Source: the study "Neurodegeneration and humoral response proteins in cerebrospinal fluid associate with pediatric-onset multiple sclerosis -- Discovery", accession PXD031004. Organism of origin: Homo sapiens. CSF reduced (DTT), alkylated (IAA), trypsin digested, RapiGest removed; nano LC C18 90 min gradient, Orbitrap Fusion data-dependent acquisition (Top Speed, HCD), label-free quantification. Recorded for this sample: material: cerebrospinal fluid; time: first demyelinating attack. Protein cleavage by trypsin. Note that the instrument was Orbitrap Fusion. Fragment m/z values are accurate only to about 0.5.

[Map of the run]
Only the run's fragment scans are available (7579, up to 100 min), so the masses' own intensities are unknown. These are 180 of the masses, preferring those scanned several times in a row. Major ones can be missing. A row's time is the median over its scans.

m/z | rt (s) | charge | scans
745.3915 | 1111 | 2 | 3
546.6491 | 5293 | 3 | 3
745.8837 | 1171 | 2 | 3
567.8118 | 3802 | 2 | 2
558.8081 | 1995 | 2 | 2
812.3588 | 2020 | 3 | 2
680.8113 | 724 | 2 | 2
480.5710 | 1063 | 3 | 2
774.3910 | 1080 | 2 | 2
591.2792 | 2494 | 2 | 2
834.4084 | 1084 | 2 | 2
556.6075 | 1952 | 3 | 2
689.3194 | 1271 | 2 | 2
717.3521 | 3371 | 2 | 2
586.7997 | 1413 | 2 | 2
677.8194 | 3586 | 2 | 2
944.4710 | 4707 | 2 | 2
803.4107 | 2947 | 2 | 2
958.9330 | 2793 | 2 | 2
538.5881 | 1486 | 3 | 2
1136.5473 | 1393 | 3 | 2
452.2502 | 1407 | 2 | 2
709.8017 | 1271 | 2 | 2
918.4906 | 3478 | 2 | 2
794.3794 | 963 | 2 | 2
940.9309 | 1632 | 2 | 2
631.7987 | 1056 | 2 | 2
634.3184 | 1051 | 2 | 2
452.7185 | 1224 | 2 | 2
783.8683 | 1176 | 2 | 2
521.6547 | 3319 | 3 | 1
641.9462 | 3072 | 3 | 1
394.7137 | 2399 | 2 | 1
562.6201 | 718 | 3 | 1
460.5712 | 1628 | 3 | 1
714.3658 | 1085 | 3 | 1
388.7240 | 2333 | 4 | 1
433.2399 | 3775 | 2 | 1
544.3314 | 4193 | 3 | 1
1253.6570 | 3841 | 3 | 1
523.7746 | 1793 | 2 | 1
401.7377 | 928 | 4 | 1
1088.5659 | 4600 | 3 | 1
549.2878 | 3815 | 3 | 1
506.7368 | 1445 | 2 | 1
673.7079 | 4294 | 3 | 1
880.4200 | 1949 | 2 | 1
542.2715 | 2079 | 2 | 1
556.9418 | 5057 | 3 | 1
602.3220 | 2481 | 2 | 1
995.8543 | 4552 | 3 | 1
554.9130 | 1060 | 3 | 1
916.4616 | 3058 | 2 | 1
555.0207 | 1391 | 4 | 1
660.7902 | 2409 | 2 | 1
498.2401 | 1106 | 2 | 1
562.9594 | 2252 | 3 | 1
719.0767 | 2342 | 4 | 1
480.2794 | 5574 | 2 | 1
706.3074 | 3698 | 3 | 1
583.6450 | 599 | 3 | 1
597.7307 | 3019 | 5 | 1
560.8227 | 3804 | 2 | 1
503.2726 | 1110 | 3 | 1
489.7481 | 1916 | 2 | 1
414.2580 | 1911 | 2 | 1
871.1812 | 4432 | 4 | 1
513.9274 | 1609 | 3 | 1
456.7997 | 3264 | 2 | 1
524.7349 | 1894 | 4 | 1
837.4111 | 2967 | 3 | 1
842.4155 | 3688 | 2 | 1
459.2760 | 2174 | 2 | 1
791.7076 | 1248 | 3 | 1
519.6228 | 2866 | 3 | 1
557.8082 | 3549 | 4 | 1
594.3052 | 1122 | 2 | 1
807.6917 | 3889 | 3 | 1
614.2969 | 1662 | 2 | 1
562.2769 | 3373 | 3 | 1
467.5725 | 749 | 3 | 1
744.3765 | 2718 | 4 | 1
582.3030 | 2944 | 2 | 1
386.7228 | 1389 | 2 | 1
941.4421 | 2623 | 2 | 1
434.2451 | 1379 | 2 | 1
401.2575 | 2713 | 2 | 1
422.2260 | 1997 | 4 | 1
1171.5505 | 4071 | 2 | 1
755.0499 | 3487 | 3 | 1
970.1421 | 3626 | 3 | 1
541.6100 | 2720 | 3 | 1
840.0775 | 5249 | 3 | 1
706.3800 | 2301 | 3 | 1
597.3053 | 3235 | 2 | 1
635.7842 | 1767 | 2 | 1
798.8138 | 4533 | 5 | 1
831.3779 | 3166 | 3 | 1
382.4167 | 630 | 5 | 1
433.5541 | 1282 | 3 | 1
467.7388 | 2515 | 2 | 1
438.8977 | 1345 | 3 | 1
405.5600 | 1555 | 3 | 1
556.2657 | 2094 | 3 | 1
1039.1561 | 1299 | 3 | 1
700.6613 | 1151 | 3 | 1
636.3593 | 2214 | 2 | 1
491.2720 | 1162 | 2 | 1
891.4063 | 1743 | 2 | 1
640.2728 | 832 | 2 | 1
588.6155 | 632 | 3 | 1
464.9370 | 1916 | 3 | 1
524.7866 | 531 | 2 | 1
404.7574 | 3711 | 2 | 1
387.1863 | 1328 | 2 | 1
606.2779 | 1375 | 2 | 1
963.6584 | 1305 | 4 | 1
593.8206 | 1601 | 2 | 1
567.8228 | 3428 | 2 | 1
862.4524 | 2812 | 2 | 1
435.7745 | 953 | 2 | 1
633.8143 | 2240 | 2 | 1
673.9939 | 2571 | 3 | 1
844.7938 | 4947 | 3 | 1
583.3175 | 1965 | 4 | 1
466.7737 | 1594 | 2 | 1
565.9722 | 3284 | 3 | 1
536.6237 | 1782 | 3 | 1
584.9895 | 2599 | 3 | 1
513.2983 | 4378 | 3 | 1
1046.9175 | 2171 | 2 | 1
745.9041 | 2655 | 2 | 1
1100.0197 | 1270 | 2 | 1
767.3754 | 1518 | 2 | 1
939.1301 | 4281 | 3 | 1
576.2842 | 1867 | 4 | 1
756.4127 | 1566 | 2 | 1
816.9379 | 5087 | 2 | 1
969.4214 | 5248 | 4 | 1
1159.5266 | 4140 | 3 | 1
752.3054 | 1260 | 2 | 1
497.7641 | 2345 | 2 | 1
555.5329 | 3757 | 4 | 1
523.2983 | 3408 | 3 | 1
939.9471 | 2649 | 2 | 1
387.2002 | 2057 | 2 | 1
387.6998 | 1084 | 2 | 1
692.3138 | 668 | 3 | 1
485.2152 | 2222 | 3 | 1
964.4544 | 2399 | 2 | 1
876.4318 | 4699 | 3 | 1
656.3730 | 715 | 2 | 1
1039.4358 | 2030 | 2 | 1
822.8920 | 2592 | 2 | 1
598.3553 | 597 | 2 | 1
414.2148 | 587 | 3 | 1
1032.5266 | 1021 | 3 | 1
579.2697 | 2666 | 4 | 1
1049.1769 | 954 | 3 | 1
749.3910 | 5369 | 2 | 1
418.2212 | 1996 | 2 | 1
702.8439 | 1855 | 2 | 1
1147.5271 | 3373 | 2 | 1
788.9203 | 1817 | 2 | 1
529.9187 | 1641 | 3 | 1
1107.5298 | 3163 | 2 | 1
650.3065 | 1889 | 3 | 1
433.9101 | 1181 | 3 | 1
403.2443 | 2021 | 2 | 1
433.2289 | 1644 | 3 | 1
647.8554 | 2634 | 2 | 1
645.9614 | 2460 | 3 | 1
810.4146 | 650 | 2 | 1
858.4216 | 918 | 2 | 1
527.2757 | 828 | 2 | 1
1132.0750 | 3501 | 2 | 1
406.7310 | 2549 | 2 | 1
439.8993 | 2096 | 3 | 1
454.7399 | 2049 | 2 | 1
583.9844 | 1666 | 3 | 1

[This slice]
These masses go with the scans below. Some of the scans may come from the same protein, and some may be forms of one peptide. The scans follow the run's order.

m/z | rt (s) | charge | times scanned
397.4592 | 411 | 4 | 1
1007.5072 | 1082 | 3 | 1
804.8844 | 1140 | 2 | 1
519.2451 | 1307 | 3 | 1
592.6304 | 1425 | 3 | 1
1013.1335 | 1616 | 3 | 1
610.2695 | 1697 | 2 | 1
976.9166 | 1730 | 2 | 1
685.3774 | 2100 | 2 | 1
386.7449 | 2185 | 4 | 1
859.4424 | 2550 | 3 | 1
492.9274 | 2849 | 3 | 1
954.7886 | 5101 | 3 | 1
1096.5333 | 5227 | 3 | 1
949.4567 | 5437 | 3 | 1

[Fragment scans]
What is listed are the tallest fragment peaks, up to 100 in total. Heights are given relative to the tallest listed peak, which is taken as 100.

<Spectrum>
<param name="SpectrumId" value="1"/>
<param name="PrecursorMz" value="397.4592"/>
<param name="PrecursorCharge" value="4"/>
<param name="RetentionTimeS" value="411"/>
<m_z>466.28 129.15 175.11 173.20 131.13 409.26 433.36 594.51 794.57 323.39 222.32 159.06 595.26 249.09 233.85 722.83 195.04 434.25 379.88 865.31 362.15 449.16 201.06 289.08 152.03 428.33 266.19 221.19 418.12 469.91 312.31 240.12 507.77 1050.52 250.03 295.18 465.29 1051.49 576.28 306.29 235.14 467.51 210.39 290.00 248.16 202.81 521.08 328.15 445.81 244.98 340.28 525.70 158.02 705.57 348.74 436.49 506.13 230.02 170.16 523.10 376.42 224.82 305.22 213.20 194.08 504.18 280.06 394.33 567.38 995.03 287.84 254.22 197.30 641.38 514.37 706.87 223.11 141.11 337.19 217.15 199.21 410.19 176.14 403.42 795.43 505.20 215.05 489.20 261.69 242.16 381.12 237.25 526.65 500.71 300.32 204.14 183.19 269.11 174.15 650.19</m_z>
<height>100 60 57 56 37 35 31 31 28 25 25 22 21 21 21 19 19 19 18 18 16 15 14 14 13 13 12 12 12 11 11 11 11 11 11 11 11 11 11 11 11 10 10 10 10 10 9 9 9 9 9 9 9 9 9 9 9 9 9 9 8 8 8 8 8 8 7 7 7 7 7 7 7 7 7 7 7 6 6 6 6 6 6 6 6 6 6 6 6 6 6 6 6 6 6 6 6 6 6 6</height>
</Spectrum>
First choice: ASLQHGQAAEKGPHR (firm, 99%)
Protein: Golgi-associated kinase 1B (GASK1B, Q6UWH4)
Peaks accounted for:
- 175.11: y1
- 312.31: y2
- 409.26: y3
- 466.28: y4
- 233.85: y4^2+
- 794.57: y7
- 865.31: y8
- 1050.52: y10
- 525.70: y10^2+
- 506.13: y14^3+
- 159.06: b2
- 295.18: y2-NH3
- 141.11: b2-H2O
- 254.22: b3-H2O
- 131.13: a2
- 362.15: b7^2+ or y6^2+
- 576.28: b6-H2O or y5-H2O
- 594.51: y5 or y11^2+
- 410.19: y3 13C
- 795.43: y7 13C

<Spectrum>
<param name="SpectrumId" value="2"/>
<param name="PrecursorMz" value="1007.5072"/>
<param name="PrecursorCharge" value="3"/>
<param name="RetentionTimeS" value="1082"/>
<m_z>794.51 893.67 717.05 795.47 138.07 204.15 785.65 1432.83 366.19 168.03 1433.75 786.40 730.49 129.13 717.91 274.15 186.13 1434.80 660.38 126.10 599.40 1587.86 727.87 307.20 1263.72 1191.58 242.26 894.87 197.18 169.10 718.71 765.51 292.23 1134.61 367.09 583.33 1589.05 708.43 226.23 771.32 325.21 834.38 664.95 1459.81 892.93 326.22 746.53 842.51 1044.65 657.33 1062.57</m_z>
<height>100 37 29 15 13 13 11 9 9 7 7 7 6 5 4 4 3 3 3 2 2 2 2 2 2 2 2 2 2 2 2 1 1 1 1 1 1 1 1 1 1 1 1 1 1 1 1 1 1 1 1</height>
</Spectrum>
First choice: C(cam)RQALM(ox)EEQVNGRLQGQLNEIYNLK (good, 90%)
Protein: Testis-specific protein TEX28 (TEX28, O15482)
Peaks accounted for:
- 893.67: y7
- 660.38: y11^2+
- 129.13: y1-H2O
- 717.05: y12^2+ or b12^2+
- 794.51: b13^2+ or y13^2+
- 1432.83: y12 or b12

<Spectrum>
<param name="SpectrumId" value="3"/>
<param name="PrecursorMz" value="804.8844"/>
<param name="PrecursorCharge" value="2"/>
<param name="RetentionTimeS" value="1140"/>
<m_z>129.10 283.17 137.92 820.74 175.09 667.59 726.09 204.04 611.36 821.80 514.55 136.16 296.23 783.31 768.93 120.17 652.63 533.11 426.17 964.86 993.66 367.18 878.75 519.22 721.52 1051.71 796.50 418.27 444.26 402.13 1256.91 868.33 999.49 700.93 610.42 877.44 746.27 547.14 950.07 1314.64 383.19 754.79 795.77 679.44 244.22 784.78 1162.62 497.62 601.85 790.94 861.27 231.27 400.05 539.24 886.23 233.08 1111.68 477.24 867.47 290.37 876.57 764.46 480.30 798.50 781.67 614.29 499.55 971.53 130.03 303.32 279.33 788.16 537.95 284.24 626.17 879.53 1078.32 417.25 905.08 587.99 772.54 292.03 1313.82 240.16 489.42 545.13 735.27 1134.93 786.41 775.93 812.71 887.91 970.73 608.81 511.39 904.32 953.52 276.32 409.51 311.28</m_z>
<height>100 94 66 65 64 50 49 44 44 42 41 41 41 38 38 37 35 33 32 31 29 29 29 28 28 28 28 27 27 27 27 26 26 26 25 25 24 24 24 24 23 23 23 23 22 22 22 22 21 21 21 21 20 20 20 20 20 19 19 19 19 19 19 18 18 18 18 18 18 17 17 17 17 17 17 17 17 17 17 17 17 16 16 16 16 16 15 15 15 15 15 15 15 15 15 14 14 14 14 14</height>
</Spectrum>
First choice: TGHSDIDESGPPLQR (firm, 99%)
Protein: Transmembrane protein 132D (TMEM132D, Q14C87)
Peaks accounted for:
- 175.09: y1
- 303.32: y2
- 610.42: y5
- 667.59: y6
- 1111.68: y10
- 1313.82: y12
- 726.09: y13^2+
- 296.23: b3
- 383.19: b4
- 611.36: b6
- 999.49: b10
- 480.30: b5-H2O

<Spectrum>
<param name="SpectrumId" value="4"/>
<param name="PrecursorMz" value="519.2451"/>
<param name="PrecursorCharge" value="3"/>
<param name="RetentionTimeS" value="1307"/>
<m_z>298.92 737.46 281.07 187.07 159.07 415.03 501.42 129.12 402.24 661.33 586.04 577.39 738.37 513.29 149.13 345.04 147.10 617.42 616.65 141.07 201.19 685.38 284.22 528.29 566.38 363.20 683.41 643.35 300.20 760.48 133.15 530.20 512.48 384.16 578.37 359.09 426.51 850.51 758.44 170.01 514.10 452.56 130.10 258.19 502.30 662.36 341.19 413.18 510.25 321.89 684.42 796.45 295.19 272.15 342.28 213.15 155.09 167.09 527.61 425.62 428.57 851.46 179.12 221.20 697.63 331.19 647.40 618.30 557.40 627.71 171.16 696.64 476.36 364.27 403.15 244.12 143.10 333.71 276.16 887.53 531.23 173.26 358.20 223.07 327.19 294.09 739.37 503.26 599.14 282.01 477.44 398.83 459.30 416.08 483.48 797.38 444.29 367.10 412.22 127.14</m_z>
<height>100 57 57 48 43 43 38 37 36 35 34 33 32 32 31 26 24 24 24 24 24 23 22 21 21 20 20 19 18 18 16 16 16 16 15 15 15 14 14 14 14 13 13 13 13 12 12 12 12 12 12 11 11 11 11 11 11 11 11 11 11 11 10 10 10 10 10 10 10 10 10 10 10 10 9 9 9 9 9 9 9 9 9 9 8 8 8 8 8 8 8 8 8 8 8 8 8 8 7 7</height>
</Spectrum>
First choice: GEAGAPGEEDIQGPTK (firm, 99%)
Protein: Secretogranin-1 (CHGB, P05060)
Peaks accounted for:
- 147.10: y1
- 402.24: y4
- 530.20: y5
- 643.35: y6
- 758.44: y7
- 887.53: y8
- 444.29: y8^2+
- 586.04: y11^2+
- 685.38: y14^2+
- 187.07: b2
- 258.19: b3
- 129.12: y1-H2O
- 159.07: a2
- 403.15: y4 13C

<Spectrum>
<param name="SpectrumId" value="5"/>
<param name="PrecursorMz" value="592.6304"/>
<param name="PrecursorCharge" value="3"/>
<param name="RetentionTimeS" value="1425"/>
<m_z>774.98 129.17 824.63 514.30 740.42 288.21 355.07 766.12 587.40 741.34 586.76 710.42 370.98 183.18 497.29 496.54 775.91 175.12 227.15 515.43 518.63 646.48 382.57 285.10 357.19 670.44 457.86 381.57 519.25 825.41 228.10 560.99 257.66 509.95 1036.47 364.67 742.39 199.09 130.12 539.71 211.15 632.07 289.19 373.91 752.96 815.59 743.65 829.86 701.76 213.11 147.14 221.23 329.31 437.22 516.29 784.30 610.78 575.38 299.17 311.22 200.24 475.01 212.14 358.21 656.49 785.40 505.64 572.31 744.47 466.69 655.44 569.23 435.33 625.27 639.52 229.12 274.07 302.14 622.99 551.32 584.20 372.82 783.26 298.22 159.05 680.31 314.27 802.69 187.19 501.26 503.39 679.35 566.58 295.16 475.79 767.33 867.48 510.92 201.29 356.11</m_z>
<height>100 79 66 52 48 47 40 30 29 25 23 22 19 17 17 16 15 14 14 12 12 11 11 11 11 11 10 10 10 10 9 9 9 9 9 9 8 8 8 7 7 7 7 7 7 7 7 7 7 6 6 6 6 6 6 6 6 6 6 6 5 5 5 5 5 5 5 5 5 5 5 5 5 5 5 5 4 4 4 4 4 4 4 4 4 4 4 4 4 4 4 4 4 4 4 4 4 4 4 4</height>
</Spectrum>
First choice: YM(ox)DQWVPVINLPER (good, 85%)
Protein: Growth arrest and DNA damage-inducible protein GADD45 alpha (GADD45A, P24522)
Peaks accounted for:
- 175.12: y1
- 514.30: y4
- 257.66: y4^2+
- 1036.47: y9
- 519.25: y9^2+
- 311.22: b2
- 740.42: b5
- 497.29: y4-NH3
- 586.76: parent-H2O^3+
- 159.05: imm(W)
- 515.43: y4 13C

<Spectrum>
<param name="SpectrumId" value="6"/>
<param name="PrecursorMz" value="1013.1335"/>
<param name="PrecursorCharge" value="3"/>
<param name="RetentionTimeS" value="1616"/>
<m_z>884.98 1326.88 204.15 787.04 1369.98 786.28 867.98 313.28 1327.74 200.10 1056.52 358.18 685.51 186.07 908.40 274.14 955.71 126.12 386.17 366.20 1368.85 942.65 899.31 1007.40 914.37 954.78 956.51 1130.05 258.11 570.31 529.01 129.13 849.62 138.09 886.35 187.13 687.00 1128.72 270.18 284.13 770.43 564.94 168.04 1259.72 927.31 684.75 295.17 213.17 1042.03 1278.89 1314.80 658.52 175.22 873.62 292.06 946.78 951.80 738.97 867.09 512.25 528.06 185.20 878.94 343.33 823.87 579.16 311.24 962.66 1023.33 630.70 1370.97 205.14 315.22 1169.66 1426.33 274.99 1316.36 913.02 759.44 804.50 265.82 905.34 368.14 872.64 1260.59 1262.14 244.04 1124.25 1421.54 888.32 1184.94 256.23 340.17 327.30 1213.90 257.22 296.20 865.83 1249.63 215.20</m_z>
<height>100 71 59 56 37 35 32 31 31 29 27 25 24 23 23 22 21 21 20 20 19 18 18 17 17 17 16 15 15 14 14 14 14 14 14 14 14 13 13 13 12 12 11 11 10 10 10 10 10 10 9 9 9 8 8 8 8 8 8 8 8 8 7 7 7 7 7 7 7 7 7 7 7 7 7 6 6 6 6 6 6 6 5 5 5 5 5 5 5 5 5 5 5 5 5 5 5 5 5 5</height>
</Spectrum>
Compared with scan 4, the neutral mass is about 1481.67 Da heavier. Recurring here: scan 4's b3. Moved by the same mass, divided by the ion's charge: that scan's y11^2+ to 1326.88 (y25^2+ here), y14^2+ to 1426.33 (y28^2+ here).
First choice: GEAGAPGEEDIQGPTKADTEKWAEGGGHSR (firm, 99%)
Protein: Secretogranin-1 (CHGB, P05060)
Peaks accounted for:
- 175.22: y1
- 200.10: y3^2+
- 570.31: y6
- 770.43: y8
- 1314.80: y12
- 914.37: y17^2+
- 942.65: y18^2+
- 1249.63: y23^2+
- 1326.88: y25^2+
- 884.98: y25^3+
- 1426.33: y28^2+
- 258.11: b3
- 315.22: b4
- 386.17: b5
- 913.02: b19^2+
- 368.14: b5-H2O
- 358.18: a5
- 512.25: a7
- 1007.40: parent-H2O^3+

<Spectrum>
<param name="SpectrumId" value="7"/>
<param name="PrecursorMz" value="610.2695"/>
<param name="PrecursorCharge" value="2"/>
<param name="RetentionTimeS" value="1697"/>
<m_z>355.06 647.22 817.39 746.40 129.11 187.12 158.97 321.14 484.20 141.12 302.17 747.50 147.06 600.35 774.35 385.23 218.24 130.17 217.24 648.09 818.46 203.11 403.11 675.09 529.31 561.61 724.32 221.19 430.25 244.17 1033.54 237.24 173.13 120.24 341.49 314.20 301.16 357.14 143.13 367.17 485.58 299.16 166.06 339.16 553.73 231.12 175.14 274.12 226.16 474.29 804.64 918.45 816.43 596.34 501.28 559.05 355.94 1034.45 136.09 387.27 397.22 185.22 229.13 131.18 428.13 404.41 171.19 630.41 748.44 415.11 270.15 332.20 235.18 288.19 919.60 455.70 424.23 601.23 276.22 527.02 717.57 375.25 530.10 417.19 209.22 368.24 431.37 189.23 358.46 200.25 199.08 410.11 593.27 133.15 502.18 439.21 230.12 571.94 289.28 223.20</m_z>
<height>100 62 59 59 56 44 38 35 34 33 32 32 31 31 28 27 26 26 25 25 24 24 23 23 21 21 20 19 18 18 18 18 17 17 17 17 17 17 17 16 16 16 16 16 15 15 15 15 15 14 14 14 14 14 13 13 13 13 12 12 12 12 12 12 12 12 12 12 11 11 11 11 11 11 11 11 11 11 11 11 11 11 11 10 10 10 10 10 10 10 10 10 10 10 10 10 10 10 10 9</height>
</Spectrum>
First choice: DSAEGGEGNTGPK via the M+1 peak (tentative, 60%)
Protein: Zinc finger homeobox protein 3 (ZFHX3, Q15911), if the peptide is right
Peaks accounted for:
- 147.06: y1
- 244.17: y2
- 301.16: y3
- 816.43: y9
- 203.11: b2
- 274.12: b3
- 403.11: b4
- 817.39: b9
- 918.45: b10
- 129.11: y1-H2O
- 226.16: y2-H2O
- 175.14: a2
- 375.25: a4
- 385.23: b4-H2O or y4-NH3
- 600.35: parent-H2O^2+
- 818.46: b9 13C

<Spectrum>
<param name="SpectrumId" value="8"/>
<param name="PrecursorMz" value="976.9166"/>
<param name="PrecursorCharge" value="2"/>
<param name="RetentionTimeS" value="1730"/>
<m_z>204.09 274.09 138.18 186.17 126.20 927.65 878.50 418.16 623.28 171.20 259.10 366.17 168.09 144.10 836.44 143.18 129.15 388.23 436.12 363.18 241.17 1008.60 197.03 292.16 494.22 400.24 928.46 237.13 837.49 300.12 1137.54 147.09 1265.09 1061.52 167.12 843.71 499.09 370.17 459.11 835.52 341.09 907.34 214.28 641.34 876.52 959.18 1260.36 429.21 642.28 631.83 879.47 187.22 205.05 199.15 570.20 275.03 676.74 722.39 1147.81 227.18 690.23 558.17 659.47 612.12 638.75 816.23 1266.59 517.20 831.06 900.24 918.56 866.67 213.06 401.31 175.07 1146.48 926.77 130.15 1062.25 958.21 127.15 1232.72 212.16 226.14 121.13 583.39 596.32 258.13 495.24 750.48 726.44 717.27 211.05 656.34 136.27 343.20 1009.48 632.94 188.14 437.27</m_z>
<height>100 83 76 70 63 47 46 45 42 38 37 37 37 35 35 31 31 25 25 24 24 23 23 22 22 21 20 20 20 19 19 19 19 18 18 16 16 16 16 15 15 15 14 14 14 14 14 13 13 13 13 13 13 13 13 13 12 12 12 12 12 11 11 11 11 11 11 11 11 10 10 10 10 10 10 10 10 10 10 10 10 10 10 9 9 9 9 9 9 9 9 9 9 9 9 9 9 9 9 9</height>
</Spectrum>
First choice: AVEEEEEETANVEMSEK (firm, 99%)
Protein: Microtubule-associated protein 1A (MAP1A, P78559)
Peaks accounted for:
- 147.09: y1
- 363.18: y3
- 494.22: y4
- 623.28: y5
- 722.39: y6
- 836.44: y7
- 907.34: y8
- 1008.60: y9
- 1137.54: y10
- 1266.59: y11
- 171.20: b2
- 300.12: b3
- 429.21: b4
- 558.17: b5
- 816.23: b7
- 129.15: y1-H2O
- 258.13: y2-H2O
- 143.18: a2
- 495.24: y4 13C
- 837.49: y7 13C
- 1009.48: y9 13C

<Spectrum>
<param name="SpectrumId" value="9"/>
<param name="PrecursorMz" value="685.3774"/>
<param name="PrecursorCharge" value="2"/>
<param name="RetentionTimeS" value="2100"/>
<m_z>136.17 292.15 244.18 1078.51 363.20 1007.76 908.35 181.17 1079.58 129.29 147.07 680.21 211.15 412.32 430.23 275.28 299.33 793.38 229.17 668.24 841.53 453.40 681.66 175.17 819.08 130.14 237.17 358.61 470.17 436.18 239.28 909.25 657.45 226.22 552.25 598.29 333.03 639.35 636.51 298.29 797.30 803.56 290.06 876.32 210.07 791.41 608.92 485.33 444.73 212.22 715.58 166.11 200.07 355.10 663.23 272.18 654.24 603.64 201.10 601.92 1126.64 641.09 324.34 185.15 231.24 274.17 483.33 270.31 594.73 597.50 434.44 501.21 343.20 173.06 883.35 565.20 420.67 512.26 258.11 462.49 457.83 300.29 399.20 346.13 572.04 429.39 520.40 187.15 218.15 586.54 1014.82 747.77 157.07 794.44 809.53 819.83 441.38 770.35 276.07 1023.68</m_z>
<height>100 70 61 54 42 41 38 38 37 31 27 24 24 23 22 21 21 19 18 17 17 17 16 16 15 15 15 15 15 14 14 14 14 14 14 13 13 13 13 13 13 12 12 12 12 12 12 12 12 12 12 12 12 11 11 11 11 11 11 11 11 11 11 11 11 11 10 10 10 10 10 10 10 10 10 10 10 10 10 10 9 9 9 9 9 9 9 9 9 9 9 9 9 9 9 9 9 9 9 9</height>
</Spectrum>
First choice: LDNSVAIHYIPK (firm, 99%)
Protein: Transmembrane protein 132D (TMEM132D, Q14C87)
Peaks accounted for:
- 147.07: y1
- 244.18: y2
- 520.40: y4
- 657.45: y5
- 841.53: y7
- 229.17: b2
- 343.20: b3
- 430.23: b4
- 1126.64: b10
- 226.22: y2-H2O
- 639.35: y5-H2O
- 211.15: b2-H2O
- 512.26: b5-NH3
- 136.17: imm(Y)

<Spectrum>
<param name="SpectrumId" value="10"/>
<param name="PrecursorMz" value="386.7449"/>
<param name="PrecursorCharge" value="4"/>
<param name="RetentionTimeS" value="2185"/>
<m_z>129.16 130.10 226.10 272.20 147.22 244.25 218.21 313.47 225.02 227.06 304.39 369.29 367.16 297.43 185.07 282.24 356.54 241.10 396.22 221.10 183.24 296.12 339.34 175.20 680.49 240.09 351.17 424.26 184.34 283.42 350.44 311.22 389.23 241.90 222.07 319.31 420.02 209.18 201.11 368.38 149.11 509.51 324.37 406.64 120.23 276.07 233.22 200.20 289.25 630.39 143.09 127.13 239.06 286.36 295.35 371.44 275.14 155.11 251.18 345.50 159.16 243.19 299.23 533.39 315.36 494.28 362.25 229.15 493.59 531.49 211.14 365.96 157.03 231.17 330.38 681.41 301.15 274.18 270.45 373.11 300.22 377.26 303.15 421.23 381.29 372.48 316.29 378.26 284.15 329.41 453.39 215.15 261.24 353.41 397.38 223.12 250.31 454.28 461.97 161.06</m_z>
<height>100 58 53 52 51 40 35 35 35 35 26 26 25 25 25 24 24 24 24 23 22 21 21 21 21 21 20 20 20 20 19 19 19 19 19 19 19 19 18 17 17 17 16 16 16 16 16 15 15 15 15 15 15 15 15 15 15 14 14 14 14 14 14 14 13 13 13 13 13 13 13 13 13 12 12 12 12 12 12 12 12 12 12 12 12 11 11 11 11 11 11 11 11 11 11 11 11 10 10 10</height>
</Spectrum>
First choice: LKGPLLNKFLTTAK (firm, 99%)
Protein: Complement C3 (C3, P01024)
Peaks accounted for:
- 147.22: y1
- 218.21: y2
- 319.31: y3
- 533.39: y5
- 680.49: y6
- 461.97: y8^2+
- 299.23: b3
- 129.16: y1-H2O
- 120.23: imm(F)

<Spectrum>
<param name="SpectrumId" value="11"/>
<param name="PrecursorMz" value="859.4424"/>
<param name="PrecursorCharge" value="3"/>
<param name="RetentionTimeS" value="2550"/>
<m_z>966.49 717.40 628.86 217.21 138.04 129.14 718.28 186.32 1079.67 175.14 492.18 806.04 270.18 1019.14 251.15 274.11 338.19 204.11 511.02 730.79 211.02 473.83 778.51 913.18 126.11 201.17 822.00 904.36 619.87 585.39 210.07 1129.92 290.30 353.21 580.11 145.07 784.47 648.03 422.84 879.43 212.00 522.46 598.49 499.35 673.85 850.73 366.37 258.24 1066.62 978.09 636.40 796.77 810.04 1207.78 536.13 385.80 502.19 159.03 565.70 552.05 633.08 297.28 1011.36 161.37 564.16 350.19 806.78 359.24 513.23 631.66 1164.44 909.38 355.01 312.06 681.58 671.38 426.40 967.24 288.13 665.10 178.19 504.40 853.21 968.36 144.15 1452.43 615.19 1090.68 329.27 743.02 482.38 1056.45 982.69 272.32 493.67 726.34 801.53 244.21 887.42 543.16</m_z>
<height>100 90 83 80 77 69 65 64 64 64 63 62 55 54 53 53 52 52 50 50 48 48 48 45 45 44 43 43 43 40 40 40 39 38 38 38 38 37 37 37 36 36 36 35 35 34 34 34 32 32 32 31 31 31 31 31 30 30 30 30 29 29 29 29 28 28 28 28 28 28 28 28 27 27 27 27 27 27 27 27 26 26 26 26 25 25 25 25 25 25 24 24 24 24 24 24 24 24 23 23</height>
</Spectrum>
First choice: LHVSHKVPGDVSLQLSTLEMDDR (firm, 99%)
Protein: V-set and immunoglobulin domain-containing protein 4 (VSIG4, Q9Y279)
Peaks accounted for:
- 175.14: y1
- 290.30: y2
- 536.13: y4
- 665.10: y5
- 778.51: y6
- 879.43: y7
- 966.49: y8
- 1079.67: y9
- 1207.78: y10
- 822.00: y22^3+
- 251.15: b2
- 126.11: b2^2+
- 350.19: b3
- 801.53: b7
- 585.39: b11^2+
- 628.86: b12^2+
- 806.04: b15^2+

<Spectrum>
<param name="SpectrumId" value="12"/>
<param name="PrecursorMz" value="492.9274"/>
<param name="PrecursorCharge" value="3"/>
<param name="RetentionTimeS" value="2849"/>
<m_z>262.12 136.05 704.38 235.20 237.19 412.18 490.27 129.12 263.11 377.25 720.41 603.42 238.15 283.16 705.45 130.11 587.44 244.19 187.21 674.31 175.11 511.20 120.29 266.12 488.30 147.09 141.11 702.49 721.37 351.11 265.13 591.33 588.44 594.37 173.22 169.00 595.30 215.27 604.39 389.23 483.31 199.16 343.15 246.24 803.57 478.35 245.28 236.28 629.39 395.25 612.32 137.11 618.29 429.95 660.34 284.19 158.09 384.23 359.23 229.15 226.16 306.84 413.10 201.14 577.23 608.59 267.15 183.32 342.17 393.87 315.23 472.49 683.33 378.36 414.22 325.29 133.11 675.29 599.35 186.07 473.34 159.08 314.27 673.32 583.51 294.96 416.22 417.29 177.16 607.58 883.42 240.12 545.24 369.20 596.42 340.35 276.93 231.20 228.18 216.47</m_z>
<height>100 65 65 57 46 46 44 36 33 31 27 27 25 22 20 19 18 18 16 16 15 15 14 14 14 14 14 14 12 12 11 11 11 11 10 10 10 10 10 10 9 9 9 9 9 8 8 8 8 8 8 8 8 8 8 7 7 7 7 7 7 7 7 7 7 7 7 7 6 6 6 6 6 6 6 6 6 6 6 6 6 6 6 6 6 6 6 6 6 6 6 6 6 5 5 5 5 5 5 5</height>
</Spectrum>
First choice: VYPANEVTLLDSR (firm, 99%)
Protein: Ephrin type-A receptor 4 (EPHA4, P54764)
Peaks accounted for:
- 175.11: y1
- 262.12: y2
- 377.25: y3
- 490.27: y4
- 603.42: y5
- 704.38: y6
- 803.57: y7
- 545.24: b5
- 674.31: b6
- 158.09: y1-NH3
- 342.17: b3-H2O
- 235.20: a2
- 136.05: imm(Y)
- 378.36: y3 13C
- 604.39: y5 13C
- 675.29: b6 13C
- 705.45: y6 13C

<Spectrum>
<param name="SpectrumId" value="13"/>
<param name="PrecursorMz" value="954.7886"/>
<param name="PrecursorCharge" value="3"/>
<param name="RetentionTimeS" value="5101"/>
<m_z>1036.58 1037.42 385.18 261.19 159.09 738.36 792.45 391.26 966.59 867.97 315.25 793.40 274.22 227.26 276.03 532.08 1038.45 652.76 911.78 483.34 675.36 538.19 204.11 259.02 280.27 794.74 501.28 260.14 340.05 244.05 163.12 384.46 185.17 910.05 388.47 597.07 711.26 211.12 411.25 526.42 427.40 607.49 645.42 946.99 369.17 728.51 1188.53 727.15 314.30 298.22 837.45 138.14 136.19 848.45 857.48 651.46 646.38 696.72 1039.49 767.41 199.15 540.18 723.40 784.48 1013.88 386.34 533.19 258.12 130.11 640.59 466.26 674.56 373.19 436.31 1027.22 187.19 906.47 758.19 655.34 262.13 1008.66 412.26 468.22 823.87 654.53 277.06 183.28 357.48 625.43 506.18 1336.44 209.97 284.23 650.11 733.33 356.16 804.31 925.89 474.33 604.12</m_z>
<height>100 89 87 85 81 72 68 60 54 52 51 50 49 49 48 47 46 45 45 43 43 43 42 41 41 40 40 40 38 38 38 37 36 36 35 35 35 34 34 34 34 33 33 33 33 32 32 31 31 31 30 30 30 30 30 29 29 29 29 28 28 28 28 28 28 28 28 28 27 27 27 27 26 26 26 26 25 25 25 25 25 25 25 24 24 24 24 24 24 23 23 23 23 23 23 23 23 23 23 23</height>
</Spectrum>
First choice: SVQGELGWIASPLEGGWEEVSIM(ox)DEK (firm, 99%)
Protein: Ephrin type-A receptor 4 (EPHA4, P54764)
Peaks accounted for:
- 276.03: y2
- 391.26: y3
- 538.19: y4
- 651.46: y5
- 738.36: y6
- 837.45: y7
- 966.59: y8
- 867.97: y15^2+
- 911.78: y16^2+
- 946.99: y17^2+
- 187.19: b2
- 315.25: b3
- 501.28: b5
- 857.48: b8
- 1013.88: b19^2+
- 130.11: y1-NH3
- 258.12: y2-H2O
- 373.19: y3-H2O
- 159.09: imm(W)

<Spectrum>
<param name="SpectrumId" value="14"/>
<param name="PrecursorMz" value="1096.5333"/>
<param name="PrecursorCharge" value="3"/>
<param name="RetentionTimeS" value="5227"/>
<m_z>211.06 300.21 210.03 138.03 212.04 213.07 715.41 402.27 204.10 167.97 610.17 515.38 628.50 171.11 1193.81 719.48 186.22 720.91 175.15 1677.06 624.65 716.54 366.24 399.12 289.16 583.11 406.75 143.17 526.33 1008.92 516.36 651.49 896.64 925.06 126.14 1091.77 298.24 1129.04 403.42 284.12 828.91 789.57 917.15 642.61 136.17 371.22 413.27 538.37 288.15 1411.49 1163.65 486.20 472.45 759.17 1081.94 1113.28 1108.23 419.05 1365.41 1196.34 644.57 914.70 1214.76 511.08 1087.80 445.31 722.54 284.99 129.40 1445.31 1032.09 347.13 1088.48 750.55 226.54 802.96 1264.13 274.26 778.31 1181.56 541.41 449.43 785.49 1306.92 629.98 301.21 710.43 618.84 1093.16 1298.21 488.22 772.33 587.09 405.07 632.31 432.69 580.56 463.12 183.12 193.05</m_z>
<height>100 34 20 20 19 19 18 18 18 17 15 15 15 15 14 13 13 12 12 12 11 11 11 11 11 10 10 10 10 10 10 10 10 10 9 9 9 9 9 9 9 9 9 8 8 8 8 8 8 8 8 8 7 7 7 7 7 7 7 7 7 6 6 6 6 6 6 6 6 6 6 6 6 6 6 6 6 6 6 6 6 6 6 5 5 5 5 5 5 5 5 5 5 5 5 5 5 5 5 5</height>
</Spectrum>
First choice: GIEVSSSELGM(ox)TFTGVDTMASYEEVLHLLR (fair, 70%) or GIEVSSSELGMTFTGVDTM(ox)ASYEEVLHLLR (speculative, 30%)
Same sequence; the site is what is uncertain.
Protein: Calsyntenin-1 (CLSTN1, O94985)
Peaks accounted for (best match):
- 175.15: y1
- 288.15: y2
- 538.37: y4
- 651.49: y5
- 750.55: y6
- 629.98: y10^2+
- 917.15: y16^2+
- 1091.77: y19^2+
- 1193.81: y21^2+
- 1445.31: y26^2+
- 171.11: b2
- 300.21: b3
- 399.12: b4
- 486.20: b5
- 1032.09: y18-H2O^2+
- 1088.48: b11-H2O
- 143.17: a2
- 371.22: a4
- 632.31: a7
- 136.17: imm(Y)

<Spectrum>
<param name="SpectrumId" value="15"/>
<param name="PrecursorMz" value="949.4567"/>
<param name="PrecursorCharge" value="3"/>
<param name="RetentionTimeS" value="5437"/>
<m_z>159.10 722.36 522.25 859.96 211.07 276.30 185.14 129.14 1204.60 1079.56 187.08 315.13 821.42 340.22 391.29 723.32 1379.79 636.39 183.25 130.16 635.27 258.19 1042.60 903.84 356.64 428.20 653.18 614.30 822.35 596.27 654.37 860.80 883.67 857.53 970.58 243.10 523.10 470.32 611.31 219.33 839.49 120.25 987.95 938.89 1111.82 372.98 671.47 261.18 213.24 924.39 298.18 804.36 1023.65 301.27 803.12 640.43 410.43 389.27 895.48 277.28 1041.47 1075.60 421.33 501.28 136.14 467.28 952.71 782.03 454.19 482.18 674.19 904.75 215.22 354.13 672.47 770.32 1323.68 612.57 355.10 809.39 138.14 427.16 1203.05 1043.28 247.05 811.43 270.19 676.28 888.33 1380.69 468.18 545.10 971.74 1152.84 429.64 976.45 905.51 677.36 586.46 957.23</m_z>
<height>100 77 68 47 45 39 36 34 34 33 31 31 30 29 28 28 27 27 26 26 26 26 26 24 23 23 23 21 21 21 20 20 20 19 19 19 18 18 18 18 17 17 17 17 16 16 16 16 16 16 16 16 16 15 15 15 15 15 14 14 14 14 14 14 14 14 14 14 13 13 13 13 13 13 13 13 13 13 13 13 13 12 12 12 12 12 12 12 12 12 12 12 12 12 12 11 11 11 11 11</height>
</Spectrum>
Compared with scan 13, this peptide measures about 16.00 Da lighter. Shared peaks include that scan's b2, b3, b5, b8, y2 and y3. Shifted by that mass, divided by the ion's charge: that scan's y4 to 522.25, y5 to 635.27, y6 to 722.36, y7 to 821.42, y15^2+ to 859.96.
First choice: SVQGELGWIASPLEGGWEEVSIMDEK (firm, 99%)
Protein: Ephrin type-A receptor 4 (EPHA4, P54764)
Peaks accounted for:
- 276.30: y2
- 391.29: y3
- 522.25: y4
- 635.27: y5
- 722.36: y6
- 821.42: y7
- 1079.56: y9
- 1379.79: y12
- 811.43: y14^2+
- 859.96: y15^2+
- 903.84: y16^2+
- 938.89: y17^2+
- 187.08: b2
- 315.13: b3
- 501.28: b5
- 614.30: b6
- 671.47: b7
- 857.53: b8
- 970.58: b9
- 1041.47: b10
- 129.14: y1-H2O
- 258.19: y2-H2O
- 298.18: b3-NH3
- 354.13: b4-H2O
- 596.27: b6-H2O
- 839.49: b8-H2O
- 1023.65: b10-H2O
- 159.10: imm(W)
- 523.10: y4 13C
- 723.32: y6 13C
- 971.74: b9 13C
- 1380.69: y12 13C

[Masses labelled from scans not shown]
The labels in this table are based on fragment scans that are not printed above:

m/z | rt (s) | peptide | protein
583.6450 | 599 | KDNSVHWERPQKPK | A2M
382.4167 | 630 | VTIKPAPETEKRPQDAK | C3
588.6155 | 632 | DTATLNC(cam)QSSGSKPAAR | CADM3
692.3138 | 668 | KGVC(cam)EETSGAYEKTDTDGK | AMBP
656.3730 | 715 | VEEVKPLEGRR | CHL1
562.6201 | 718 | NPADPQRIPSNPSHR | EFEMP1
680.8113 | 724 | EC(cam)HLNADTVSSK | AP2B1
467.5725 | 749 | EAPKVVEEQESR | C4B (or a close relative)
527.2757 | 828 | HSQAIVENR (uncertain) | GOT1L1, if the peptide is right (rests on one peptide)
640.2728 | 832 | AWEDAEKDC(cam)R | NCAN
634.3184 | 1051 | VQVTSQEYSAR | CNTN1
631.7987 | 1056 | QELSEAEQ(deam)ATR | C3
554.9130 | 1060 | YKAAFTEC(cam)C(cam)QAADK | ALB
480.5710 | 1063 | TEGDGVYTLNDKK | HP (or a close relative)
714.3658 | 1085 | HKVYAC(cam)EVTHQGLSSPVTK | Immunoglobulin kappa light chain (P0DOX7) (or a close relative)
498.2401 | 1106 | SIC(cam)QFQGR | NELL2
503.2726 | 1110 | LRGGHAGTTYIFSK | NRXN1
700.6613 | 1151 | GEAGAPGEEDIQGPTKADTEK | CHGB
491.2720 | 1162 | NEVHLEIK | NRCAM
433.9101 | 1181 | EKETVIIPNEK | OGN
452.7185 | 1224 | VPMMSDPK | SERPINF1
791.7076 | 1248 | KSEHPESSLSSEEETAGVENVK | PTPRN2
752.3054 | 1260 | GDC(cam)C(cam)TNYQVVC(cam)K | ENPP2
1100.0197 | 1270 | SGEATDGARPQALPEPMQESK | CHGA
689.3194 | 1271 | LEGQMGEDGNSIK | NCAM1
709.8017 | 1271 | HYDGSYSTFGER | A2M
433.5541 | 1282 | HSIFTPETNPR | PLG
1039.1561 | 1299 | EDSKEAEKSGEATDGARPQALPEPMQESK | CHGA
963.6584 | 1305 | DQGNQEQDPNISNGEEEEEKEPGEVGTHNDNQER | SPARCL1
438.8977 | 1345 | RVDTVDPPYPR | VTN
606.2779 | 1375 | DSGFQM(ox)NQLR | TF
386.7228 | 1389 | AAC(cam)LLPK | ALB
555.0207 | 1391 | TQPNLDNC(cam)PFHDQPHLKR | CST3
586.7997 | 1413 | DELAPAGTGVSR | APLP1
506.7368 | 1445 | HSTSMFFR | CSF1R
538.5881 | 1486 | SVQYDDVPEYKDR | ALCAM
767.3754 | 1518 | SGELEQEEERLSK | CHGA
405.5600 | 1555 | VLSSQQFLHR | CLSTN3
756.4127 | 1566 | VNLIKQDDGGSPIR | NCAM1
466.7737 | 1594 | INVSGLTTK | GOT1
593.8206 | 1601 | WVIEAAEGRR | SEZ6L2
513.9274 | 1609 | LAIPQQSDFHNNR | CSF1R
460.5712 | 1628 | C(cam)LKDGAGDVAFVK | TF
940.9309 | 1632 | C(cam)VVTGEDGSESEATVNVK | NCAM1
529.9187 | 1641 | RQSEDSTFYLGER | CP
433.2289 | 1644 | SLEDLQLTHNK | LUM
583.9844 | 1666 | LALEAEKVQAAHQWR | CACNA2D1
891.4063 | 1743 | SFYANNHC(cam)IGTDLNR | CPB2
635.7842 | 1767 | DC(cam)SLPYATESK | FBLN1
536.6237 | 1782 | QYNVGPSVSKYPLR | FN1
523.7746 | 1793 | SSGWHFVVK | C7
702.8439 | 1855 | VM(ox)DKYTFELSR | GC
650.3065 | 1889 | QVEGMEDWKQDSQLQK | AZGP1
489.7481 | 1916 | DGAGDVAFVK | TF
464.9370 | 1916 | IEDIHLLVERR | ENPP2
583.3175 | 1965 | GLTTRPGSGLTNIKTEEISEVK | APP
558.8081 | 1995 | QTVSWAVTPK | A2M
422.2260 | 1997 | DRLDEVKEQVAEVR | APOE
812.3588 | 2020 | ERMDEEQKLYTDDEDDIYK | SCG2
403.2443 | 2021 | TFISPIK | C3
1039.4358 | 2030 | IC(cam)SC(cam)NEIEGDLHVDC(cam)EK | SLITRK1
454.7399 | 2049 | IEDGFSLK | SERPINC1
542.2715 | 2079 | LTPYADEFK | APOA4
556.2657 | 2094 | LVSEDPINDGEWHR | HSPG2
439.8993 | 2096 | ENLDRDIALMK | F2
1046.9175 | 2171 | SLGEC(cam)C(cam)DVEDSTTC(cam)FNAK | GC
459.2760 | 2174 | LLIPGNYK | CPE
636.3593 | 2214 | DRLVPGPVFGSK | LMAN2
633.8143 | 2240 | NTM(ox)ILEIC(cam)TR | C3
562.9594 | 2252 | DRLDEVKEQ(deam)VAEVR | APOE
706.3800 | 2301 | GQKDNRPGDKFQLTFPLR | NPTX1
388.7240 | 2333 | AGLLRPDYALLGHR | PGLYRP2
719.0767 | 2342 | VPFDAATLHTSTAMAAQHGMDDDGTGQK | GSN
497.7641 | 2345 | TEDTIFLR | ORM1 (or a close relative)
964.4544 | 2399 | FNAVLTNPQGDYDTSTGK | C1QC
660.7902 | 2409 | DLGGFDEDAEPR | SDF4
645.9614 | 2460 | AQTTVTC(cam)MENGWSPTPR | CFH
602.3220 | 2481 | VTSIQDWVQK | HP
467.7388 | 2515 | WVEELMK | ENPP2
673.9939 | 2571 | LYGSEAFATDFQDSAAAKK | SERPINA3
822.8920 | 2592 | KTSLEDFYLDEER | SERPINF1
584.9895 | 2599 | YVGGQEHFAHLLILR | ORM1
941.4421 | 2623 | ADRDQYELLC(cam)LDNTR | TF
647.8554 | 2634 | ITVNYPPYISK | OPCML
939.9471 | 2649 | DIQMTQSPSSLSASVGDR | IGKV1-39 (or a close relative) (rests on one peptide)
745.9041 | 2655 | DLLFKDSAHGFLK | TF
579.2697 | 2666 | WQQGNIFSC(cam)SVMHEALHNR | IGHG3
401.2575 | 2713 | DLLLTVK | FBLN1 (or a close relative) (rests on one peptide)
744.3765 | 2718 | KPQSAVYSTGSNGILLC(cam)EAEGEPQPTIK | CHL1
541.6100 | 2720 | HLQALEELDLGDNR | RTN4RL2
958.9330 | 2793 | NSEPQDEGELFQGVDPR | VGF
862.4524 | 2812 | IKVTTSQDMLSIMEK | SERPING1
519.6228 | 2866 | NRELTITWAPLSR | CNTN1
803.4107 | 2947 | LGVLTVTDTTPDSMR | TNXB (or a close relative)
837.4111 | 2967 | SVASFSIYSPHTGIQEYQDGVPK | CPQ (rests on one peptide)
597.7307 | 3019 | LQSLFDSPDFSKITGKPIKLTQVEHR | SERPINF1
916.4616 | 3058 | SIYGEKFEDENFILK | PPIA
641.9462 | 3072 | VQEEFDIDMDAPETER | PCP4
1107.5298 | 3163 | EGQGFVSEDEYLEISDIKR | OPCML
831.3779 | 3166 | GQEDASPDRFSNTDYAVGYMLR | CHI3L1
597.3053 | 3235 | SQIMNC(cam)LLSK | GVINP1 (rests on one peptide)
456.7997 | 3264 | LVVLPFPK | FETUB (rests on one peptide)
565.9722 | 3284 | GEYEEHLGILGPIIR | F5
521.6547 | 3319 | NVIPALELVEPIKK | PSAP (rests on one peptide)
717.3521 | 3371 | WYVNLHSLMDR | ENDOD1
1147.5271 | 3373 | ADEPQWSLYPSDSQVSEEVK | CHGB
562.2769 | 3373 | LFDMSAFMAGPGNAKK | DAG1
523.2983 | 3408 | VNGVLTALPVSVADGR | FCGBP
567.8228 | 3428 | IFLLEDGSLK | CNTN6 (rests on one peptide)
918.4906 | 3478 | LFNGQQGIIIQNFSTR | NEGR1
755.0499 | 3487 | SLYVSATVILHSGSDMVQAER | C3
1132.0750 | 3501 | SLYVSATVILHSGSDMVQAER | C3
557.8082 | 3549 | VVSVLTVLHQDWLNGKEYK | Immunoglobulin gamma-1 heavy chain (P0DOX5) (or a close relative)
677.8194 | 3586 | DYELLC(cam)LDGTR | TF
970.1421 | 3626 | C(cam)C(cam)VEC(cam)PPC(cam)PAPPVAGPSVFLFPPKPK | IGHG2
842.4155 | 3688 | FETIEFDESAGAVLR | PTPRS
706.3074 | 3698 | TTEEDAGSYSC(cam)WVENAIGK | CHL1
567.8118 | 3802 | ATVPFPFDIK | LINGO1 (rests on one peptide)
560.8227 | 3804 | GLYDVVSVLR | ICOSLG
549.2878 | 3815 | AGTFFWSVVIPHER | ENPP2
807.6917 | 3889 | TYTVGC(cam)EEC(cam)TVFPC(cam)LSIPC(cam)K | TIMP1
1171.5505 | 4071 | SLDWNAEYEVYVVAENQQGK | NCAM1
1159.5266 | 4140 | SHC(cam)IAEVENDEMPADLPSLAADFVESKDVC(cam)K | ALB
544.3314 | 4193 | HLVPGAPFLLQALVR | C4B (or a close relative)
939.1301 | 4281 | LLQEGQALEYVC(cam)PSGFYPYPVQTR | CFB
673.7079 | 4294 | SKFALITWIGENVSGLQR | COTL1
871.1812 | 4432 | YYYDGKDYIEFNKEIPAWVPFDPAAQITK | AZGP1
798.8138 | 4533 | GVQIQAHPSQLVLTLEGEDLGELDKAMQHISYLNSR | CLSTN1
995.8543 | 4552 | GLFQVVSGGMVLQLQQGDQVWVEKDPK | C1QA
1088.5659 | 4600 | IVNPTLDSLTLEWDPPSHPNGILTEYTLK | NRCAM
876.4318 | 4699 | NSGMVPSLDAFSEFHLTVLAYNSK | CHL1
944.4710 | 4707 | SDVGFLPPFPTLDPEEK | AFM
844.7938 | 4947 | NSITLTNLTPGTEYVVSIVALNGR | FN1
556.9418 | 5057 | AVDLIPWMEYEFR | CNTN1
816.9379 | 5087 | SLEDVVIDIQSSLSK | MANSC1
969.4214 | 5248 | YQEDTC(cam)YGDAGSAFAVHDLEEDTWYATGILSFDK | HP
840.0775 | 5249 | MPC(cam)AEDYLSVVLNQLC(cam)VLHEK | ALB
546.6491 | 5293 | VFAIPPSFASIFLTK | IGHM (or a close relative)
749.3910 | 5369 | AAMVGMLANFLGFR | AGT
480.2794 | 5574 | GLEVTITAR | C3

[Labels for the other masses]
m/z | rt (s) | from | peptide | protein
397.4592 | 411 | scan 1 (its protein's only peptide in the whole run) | ASLQHGQAAEKGPHR | GASK1B (rests on one peptide)
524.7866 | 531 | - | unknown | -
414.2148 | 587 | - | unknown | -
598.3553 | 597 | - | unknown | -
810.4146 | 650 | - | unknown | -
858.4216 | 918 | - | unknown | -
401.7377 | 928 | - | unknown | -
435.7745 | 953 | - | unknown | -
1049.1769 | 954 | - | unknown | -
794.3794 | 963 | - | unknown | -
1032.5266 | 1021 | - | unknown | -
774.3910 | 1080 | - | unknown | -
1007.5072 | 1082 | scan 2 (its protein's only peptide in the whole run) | C(cam)RQALM(ox)EEQVNGRLQGQLNEIYNLK | TEX28 (rests on one peptide)
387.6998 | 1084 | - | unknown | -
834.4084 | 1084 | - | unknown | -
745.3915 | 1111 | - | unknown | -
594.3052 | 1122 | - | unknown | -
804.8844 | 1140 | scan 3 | TGHSDIDESGPPLQR | TMEM132D
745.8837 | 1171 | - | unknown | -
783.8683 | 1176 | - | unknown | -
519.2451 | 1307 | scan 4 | GEAGAPGEEDIQGPTK | CHGB
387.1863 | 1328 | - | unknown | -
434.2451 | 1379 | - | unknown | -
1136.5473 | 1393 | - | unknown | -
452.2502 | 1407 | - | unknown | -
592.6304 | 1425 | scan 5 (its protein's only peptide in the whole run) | YM(ox)DQWVPVINLPER | GADD45A (rests on one peptide)
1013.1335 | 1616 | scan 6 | GEAGAPGEEDIQGPTKADTEKWAEGGGHSR | CHGB
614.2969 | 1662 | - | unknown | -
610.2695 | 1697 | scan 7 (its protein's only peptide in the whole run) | DSAEGGEGNTGPK via the M+1 peak (uncertain) | ZFHX3, if the peptide is right (rests on one peptide)
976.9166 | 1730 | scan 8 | AVEEEEEETANVEMSEK | MAP1A
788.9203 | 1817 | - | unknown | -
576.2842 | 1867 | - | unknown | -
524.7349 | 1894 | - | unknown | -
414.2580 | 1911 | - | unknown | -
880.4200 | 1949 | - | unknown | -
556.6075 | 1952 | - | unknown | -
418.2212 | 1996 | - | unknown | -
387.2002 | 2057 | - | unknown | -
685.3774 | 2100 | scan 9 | LDNSVAIHYIPK | TMEM132D
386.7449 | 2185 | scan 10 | LKGPLLNKFLTTAK | C3
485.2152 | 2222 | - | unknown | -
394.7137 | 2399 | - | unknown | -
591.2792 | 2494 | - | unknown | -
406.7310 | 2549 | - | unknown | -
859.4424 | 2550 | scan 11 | LHVSHKVPGDVSLQLSTLEMDDR | VSIG4
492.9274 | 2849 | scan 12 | VYPANEVTLLDSR | EPHA4
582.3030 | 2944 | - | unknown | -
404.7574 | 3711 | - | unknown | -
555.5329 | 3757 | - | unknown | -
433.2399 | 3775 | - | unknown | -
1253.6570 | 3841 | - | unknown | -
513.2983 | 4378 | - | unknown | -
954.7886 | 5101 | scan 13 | SVQGELGWIASPLEGGWEEVSIM(ox)DEK | EPHA4
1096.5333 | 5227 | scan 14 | GIEVSSSELGM(ox)TFTGVDTMASYEEVLHLLR (site uncertain) | CLSTN1
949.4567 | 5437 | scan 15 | SVQGELGWIASPLEGGWEEVSIMDEK | EPHA4

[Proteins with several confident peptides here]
- Scans 3 and 9: 2 peptides of Transmembrane protein 132D (TMEM132D, Q14C87). These scans cover residues 252-266 and 286-297 of its 1099 residues.
- Scans 4 and 6: 2 peptides of Secretogranin-1 (CHGB, P05060). These scans cover residues 102-131 of its 677 residues.
- Scans 12, 13 and 15: 2 peptides of Ephrin type-A receptor 4 (EPHA4, P54764). These scans cover residues 25-63 of its 986 residues.